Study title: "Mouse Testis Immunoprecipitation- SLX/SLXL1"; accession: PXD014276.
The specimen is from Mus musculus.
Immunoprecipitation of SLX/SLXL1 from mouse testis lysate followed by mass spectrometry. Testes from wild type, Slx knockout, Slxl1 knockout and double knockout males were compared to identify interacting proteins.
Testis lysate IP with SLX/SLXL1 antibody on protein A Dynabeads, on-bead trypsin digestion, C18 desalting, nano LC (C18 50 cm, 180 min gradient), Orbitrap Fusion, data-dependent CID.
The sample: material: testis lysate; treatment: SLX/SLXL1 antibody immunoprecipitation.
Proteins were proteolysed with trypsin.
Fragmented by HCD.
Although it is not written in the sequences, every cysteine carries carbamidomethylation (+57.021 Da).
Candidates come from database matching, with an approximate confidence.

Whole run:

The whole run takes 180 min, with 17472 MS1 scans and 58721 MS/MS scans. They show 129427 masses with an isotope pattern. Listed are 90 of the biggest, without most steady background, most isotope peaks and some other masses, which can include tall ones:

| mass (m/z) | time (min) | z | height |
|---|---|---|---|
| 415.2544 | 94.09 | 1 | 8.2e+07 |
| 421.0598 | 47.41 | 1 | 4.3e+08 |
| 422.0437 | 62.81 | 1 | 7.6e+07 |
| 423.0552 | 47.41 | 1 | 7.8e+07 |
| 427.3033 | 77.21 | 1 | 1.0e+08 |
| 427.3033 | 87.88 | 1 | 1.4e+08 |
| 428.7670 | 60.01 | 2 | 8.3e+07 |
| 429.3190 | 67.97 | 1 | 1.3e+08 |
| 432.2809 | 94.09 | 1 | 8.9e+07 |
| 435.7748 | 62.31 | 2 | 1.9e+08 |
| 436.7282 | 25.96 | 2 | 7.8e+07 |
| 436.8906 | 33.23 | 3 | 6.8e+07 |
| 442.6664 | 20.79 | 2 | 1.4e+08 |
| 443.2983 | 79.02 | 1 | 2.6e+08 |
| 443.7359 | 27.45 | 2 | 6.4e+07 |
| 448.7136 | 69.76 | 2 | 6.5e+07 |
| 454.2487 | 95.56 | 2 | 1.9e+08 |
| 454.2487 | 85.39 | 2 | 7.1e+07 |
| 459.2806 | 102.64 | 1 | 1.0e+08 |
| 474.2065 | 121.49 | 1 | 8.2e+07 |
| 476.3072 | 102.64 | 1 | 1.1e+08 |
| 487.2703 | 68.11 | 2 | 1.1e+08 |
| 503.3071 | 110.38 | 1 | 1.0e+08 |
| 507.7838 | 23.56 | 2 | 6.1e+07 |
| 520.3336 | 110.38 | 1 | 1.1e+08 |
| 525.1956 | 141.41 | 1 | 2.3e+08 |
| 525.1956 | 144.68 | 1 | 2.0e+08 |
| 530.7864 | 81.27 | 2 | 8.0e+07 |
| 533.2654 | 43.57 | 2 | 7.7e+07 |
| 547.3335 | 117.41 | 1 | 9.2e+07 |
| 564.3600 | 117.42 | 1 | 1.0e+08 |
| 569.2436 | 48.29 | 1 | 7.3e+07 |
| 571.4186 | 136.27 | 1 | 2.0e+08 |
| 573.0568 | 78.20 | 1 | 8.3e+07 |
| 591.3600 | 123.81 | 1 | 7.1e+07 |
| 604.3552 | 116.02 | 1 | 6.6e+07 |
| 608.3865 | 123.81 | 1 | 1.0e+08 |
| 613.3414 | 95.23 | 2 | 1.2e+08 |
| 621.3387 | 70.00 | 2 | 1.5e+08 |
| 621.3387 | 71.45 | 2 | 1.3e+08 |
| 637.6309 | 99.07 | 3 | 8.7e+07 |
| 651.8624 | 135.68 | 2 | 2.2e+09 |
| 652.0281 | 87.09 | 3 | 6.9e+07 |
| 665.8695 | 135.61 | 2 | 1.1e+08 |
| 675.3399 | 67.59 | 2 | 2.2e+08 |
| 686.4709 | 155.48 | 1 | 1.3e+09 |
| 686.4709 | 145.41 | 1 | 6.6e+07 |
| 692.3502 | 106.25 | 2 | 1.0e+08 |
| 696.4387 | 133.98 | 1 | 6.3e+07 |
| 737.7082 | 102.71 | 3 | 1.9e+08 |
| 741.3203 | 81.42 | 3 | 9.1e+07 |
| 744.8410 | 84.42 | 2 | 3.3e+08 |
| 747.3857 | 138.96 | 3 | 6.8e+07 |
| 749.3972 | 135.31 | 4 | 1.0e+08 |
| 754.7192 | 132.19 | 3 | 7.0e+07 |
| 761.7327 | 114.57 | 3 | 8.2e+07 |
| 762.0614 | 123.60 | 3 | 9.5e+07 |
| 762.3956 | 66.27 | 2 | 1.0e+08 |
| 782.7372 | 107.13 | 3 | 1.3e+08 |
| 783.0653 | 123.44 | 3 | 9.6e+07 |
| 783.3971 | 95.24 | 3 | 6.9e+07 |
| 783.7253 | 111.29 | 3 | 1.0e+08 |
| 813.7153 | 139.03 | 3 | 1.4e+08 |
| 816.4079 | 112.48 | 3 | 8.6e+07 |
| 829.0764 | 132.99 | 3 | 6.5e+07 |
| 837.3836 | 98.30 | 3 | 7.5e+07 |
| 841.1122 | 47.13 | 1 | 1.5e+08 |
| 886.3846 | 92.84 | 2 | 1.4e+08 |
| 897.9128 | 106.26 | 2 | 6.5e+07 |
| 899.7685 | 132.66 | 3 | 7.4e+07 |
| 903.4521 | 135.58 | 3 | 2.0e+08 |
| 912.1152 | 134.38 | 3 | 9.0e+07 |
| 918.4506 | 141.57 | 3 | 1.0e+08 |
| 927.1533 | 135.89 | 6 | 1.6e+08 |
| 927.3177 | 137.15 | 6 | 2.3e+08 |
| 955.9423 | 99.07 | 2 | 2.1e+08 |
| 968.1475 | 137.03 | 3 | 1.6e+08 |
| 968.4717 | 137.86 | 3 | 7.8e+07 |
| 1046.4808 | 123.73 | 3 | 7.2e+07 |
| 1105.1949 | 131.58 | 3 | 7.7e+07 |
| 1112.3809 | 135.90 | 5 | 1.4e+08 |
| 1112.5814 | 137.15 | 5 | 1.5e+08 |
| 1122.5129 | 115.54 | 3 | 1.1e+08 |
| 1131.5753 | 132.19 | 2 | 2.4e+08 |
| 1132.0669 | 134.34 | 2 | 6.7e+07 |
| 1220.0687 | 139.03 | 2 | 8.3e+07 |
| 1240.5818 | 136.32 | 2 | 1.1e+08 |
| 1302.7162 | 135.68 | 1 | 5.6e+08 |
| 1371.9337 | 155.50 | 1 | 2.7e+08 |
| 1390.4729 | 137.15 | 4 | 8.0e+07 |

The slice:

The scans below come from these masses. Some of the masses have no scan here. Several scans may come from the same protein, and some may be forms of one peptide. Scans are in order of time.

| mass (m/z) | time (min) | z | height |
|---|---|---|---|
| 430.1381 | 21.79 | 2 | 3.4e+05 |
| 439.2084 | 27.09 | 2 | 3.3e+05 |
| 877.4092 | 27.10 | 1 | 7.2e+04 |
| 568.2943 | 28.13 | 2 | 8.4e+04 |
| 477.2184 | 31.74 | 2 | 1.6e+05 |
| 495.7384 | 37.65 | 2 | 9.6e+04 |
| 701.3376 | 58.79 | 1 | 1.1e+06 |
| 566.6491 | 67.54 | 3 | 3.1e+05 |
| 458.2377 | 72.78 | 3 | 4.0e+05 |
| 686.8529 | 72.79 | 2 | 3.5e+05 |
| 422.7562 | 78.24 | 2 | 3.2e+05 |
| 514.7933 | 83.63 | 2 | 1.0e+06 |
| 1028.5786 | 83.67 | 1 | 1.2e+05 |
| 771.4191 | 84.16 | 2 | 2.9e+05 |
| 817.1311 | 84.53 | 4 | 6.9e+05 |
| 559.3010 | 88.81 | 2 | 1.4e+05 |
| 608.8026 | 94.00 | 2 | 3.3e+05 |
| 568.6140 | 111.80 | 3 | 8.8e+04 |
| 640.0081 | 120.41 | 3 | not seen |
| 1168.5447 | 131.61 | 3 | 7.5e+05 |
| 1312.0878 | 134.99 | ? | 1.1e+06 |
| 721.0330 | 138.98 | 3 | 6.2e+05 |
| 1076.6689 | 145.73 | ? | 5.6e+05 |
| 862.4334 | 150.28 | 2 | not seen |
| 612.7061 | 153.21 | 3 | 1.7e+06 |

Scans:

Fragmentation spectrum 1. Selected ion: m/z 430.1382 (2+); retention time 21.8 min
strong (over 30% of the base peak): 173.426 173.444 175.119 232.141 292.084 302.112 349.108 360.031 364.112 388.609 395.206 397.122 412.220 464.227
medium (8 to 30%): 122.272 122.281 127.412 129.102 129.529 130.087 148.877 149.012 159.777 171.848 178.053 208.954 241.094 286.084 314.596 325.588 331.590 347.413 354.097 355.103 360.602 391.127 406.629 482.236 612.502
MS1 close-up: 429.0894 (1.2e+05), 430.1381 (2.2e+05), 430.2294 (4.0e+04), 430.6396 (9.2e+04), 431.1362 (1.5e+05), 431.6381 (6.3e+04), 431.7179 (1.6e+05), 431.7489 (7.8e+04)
Likeliest peptide: unknown

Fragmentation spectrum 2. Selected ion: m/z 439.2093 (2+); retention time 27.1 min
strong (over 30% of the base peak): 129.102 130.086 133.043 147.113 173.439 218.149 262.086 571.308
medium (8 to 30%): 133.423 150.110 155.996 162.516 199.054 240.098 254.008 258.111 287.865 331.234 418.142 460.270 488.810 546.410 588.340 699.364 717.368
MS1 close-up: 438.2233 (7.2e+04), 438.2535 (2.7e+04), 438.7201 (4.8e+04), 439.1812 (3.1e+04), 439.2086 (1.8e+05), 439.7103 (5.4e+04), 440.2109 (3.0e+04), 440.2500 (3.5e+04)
Likeliest peptide: CEQELAK
Reliability: confident
Fragment annotation: 147.113 y1 | 218.149 y2 | 331.234 y3 | 460.270 y4 | 588.340 y5 | 717.368 y6 | 418.142 b3 | 129.102 y1-H2O | 130.086 y1-NH3 | 571.308 y5-NH3 | 699.364 y6-H2O | 133.043 a1 | 262.086 a2 | 240.098 int. EQ-H2O | 258.111 int. EQ

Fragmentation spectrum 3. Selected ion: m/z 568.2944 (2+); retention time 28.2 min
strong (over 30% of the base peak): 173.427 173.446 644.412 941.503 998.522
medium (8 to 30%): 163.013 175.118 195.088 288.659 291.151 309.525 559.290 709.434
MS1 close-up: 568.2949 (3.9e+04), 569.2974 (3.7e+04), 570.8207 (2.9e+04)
Likeliest peptide: HGCHTVIVGR
Reliability: probable
Fragment annotation: 175.118 y1 | 644.412 y6 | 941.503 y8 | 998.522 y9 | 195.088 b2 | 559.290 parent-H2O(2+)

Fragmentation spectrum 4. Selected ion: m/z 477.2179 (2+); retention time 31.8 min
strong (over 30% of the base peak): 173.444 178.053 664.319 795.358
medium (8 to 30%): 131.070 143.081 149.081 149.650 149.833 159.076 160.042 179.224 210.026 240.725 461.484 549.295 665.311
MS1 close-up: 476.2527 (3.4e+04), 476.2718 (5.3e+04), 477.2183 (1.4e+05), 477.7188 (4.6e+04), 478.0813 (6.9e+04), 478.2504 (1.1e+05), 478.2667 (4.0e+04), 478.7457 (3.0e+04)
Likeliest peptide: ASMDSDTVK
Reliability: probable
Fragment annotation: 549.295 y5 | 664.319 y6 | 795.358 y7 | 159.076 b2

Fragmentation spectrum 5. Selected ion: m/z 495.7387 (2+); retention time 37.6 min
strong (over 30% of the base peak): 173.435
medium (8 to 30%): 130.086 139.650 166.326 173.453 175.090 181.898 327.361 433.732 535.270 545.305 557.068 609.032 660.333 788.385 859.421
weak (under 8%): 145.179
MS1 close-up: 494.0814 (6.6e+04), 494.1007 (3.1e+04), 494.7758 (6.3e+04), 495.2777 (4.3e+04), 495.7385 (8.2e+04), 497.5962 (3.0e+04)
Likeliest peptide: MAQDQLER
Reliability: confident
Fragment annotation: 545.305 y4 | 660.333 y5 | 788.385 y6 | 859.421 y7 | 175.090 a2

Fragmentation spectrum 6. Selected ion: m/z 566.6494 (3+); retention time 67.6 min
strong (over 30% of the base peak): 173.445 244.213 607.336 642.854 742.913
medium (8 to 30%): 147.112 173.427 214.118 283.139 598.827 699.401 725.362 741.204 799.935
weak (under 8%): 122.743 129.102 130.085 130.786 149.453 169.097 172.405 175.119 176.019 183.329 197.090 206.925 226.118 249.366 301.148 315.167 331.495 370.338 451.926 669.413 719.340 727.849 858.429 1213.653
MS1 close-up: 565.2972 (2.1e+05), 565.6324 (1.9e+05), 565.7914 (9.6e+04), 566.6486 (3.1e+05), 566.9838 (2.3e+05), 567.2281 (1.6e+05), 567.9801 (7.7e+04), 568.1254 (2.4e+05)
Likeliest peptide: VNSLAPGAISGTEGLRR
Reliability: probable
Fragment annotation: 175.119 y1 | 607.336 y12(2+) | 642.854 y13(2+) | 699.401 y14(2+) | 742.913 y15(2+) | 799.935 y16(2+) | 214.118 b2 | 301.148 b3 | 598.827 y12-NH3(2+) | 197.090 b2-NH3 | 283.139 b3-H2O | 169.097 int. AP | 226.118 int. APG | 315.167 int. NSL

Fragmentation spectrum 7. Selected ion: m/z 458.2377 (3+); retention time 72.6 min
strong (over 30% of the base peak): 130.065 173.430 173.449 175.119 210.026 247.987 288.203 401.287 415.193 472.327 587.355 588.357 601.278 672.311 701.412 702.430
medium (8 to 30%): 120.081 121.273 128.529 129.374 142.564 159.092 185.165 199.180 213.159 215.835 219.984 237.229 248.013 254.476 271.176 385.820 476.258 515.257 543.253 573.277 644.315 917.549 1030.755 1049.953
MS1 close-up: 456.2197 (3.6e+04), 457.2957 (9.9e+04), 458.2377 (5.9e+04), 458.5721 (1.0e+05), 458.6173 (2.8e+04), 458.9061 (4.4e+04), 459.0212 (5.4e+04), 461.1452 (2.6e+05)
Likeliest peptide: REEWANDALLR
Reliability: confident
Fragment annotation: 175.119 y1 | 288.203 y2 | 401.287 y3 | 472.327 y4 | 587.355 y5 | 415.193 b3 | 601.278 b4 | 672.311 b5 | 543.253 b9(2+) | 271.176 y2-NH3 | 573.277 a4 | 644.315 a5 | 159.092 imm(W)

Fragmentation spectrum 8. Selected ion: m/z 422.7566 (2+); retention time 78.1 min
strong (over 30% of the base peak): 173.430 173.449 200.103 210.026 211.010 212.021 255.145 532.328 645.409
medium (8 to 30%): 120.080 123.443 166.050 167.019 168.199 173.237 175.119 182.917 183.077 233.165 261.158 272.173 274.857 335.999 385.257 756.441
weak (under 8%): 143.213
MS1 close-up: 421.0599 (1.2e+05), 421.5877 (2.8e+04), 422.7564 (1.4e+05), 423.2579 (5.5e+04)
Likeliest peptide: AQLFLPR
Reliability: confident
Fragment annotation: 175.119 y1 | 272.173 y2 | 385.257 y3 | 532.328 y4 | 645.409 y5 | 200.103 b2 | 255.145 y2-NH3 | 756.441 y6-NH3 | 183.077 b2-NH3 | 120.080 imm(F)

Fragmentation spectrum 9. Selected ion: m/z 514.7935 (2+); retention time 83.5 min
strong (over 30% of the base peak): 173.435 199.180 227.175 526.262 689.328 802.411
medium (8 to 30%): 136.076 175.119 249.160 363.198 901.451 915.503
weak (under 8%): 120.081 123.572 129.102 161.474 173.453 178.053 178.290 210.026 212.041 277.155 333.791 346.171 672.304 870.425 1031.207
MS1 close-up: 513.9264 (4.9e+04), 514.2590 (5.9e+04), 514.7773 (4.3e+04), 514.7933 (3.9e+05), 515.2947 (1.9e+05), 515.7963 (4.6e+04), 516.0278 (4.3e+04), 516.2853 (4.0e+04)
Likeliest peptide: LLIYYTSR
Reliability: confident
Fragment annotation: 175.119 y1 | 363.198 y3 | 526.262 y4 | 689.328 y5 | 802.411 y6 | 227.175 b2 | 346.171 y3-NH3 | 672.304 y5-NH3 | 199.180 a2 | 249.160 int. IY-CO | 277.155 int. IY | 136.076 imm(Y)

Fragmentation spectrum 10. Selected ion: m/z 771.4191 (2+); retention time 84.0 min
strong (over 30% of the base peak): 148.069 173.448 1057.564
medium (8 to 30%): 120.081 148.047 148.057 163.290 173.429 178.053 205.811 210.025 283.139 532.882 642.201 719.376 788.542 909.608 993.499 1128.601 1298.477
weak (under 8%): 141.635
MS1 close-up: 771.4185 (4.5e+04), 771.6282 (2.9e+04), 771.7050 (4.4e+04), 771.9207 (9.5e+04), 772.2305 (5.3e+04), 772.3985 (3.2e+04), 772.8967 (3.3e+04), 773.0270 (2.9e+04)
Likeliest peptide: VNSLAPGAISGTEGLR
Reliability: possible
Fragment annotation: 719.376 y7 | 1057.564 y11 | 1128.601 y12 | 283.139 b3-H2O

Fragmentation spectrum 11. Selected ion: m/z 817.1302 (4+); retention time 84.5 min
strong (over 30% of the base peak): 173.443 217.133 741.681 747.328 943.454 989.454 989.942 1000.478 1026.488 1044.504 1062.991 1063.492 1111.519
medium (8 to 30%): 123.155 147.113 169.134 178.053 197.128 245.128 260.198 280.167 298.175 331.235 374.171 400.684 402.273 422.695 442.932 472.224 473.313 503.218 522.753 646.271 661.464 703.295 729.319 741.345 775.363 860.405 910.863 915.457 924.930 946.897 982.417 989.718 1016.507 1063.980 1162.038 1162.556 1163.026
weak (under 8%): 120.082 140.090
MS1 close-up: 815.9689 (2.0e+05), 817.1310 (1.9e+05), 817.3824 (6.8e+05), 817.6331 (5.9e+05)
Likeliest peptide: SSGREETPVTPFEESTEEEREQEEAAALK
Reliability: confident
Fragment annotation: 147.113 y1 | 260.198 y2 | 331.235 y3 | 402.273 y4 | 473.313 y5 | 860.405 y15(2+) | 924.930 y16(2+) | 989.454 y17(2+) | 1062.991 y18(2+) | 1111.519 y19(2+) | 741.345 y19(3+) | 1162.038 y20(2+) | 646.271 b6 | 747.328 b7 | 374.171 b7(2+) | 422.695 b8(2+) | 943.454 b9 | 472.224 b9(2+) | 1044.504 b10 | 522.753 b10(2+) | 729.319 b7-H2O | 1026.488 b10-H2O | 915.457 a9 | 1016.507 a10 | 169.134 int. PV-CO | 197.128 int. PV | 217.133 int. PF-CO | 245.128 int. PF | 280.167 int. TPV-H2O | 298.175 int. TPV | 503.218 int. PFEE | 120.082 imm(F) | 741.681 y19(3+) M+1 | 1063.492 y18(2+) M+1

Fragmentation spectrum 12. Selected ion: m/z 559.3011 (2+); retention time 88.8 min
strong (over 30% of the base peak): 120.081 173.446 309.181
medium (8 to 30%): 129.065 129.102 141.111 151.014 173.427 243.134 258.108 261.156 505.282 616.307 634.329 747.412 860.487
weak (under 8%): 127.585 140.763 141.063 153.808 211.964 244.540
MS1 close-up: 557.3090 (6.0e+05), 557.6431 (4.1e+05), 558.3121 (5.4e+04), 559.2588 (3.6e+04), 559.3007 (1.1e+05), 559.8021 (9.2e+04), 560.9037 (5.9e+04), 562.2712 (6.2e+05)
Likeliest peptide: AGEIIEMINK
Reliability: confident
Fragment annotation: 261.156 y2 | 505.282 y4 | 634.329 y5 | 747.412 y6 | 860.487 y7 | 129.065 b2 | 258.108 b3 | 129.102 y1-H2O | 616.307 y5-H2O

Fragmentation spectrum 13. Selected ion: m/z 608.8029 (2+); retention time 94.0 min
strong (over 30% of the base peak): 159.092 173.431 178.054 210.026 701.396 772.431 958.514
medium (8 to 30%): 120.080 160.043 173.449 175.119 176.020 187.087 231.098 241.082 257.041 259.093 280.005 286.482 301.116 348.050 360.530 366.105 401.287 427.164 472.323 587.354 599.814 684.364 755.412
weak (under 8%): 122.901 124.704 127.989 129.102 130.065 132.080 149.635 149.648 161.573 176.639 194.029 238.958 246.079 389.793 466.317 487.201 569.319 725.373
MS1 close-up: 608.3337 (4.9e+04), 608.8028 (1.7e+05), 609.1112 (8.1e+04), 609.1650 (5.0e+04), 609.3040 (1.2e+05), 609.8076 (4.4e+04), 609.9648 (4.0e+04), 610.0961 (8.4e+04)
Relative to scan 7, this peptide measures about 156.10 Da lighter. Recurring here: scan 7's y1, y3, y4 and y5. Shifted by that mass: that scan's b3 to 259.093 (b2 here).
Likeliest peptide: EEWANDALLR
Reliability: confident
Fragment annotation: 175.119 y1 | 401.287 y3 | 472.323 y4 | 587.354 y5 | 701.396 y6 | 772.431 y7 | 958.514 y8 | 259.093 b2 | 684.364 y6-NH3 | 755.412 y7-NH3 | 241.082 b2-H2O | 427.164 b3-H2O | 231.098 a2 | 301.116 int. AND | 159.092 imm(W)

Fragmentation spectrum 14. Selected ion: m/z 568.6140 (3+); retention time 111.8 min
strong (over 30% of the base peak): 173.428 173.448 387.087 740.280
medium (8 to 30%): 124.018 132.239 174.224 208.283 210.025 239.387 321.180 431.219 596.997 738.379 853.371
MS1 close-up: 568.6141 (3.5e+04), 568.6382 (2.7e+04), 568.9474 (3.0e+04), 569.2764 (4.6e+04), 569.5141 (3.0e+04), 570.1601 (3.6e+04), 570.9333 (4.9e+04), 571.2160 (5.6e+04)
Likeliest peptide: HDSLDGDILGNFVSSK
Reliability: probable
Fragment annotation: 321.180 y3 | 738.379 y7 | 740.280 b7 | 853.371 b8

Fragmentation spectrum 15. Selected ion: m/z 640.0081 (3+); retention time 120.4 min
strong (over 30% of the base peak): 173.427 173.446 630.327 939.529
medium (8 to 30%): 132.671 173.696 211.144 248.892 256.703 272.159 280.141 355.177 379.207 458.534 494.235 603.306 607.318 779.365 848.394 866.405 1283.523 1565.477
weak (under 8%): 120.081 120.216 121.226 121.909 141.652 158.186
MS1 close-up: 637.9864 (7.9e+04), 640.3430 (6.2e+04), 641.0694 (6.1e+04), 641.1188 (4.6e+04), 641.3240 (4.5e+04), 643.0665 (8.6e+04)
Likeliest peptide: AAHVDLGDSLPLVPAWEK
Reliability: probable
Fragment annotation: 630.327 y5 | 939.529 y8 | 280.141 b3 | 379.207 b4 | 494.235 b5 | 607.318 b6 | 779.365 b8 | 866.405 b9 | 848.394 b9-H2O | 355.177 int. PAW

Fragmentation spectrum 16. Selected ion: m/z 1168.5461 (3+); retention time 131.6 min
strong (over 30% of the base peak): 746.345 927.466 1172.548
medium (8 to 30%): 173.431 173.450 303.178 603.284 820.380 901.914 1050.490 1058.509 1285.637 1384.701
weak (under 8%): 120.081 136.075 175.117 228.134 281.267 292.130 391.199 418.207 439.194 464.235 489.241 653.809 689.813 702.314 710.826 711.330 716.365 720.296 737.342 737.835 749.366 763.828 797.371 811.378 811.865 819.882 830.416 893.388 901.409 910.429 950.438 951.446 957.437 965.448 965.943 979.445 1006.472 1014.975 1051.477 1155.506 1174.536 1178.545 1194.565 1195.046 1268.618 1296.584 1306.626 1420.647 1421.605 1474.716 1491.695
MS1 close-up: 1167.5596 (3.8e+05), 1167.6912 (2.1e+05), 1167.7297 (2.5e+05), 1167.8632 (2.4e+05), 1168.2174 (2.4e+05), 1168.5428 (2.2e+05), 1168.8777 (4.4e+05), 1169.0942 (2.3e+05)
Likeliest peptide: no confident match

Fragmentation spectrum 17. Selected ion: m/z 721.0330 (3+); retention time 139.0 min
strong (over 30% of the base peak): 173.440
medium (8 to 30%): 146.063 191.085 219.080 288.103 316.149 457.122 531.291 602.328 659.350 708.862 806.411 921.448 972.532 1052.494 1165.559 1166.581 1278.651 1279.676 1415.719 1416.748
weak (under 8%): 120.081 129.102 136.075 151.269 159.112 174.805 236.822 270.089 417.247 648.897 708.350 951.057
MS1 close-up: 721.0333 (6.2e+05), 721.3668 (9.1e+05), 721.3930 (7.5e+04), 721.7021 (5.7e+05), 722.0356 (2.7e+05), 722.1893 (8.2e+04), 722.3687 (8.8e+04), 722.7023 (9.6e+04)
Likeliest peptide: MSSVELVHLLMDFGANAQAK
Reliability: confident
Fragment annotation: 417.247 y4 | 531.291 y5 | 602.328 y6 | 659.350 y7 | 806.411 y8 | 921.448 y9 | 1052.494 y10 | 1165.559 y11 | 1278.651 y12 | 1415.719 y13 | 708.350 y13(2+) | 219.080 b2 | 129.102 y1-H2O | 288.103 b3-H2O | 191.085 a2 | 316.149 int. SVE | 120.081 imm(F)

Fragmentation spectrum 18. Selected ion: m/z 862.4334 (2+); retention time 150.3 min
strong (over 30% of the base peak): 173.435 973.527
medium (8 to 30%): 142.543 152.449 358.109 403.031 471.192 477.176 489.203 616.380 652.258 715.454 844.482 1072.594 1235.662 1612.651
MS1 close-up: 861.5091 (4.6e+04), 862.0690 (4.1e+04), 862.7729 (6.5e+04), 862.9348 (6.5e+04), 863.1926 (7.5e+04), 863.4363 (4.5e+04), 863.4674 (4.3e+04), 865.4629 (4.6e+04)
Likeliest peptide: (ac)-MDSLYVEEVAASLVR
Reliability: probable
Fragment annotation: 616.380 y6 | 715.454 y7 | 844.482 y8 | 973.527 y9 | 1072.594 y10 | 1235.662 y11 | 489.203 b4 | 652.258 b5 | 358.109 b3-H2O | 471.192 b4-H2O

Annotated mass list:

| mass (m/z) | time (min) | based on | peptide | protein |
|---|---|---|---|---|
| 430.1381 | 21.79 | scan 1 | unknown | - |
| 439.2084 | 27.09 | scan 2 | CEQELAK | Spa17 |
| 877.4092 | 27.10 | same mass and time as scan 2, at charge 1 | CEQELAK | Spa17 |
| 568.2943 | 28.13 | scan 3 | HGCHTVIVGR | Decr2 |
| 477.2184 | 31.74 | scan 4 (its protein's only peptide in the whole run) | ASMDSDTVK | Tsc22d4 (rests on one peptide) |
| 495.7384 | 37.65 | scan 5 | MAQDQLER | Mindy4 |
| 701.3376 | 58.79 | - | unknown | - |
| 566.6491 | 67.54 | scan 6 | VNSLAPGAISGTEGLRR | Decr2 |
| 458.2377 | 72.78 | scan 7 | REEWANDALLR | Art3 |
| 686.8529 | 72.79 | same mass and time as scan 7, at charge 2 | REEWANDALLR | Art3 |
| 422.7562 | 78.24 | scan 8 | AQLFLPR | Art3 |
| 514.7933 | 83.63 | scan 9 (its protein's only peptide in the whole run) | LLIYYTSR | Ig kappa chain V-V region HP R16.7 (P01644) (rests on one peptide) |
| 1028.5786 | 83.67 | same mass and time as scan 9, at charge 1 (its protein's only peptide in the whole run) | LLIYYTSR | Ig kappa chain V-V region HP R16.7 (P01644) (rests on one peptide) |
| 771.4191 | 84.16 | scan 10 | VNSLAPGAISGTEGLR (uncertain) | Decr2, if the peptide is right |
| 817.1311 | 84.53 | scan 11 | SSGREETPVTPFEESTEEEREQEEAAALK | Spa17 |
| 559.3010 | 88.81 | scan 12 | AGEIIEMINK | Nme7 |
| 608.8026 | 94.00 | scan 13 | EEWANDALLR | Art3 |
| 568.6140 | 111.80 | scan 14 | HDSLDGDILGNFVSSK | Mindy4 |
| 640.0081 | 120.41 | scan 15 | AAHVDLGDSLPLVPAWEK | Mindy4 |
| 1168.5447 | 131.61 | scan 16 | unknown | - |
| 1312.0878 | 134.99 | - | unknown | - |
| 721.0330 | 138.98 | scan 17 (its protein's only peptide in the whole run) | MSSVELVHLLMDFGANAQAK | Asb9 (rests on one peptide) |
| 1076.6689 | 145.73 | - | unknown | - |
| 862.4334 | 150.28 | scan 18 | (ac)-MDSLYVEEVAASLVR | Mindy4 |
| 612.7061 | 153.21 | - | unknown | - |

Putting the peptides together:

- Scans 2 and 11: 2 peptides of Sperm surface protein Sp17 (Spa17, Q62252). These scans cover residues 83-118 of its 149 residues.
- Scans 3 and 6: 2 peptides of Peroxisomal 2,4-dienoyl-CoA reductase [(3E)-enoyl-CoA-producing] (Decr2, Q9WV68). These scans cover residues 51-60 and 203-219 of its 292 residues. Scan 10 may belong here too.
- Scans 5, 14, 15 and 18: 4 peptides of Probable ubiquitin carboxyl-terminal hydrolase MINDY-4 (Mindy4, Q3UQI9). These scans cover residues 1-15, 141-156, 164-181 and 326-333 of its 744 residues.
- Scans 7, 8 and 13: 3 peptides of Ecto-ADP-ribosyltransferase 3 (Art3, Q8R2G4). These scans cover residues 57-67 and 82-88 of its 371 residues.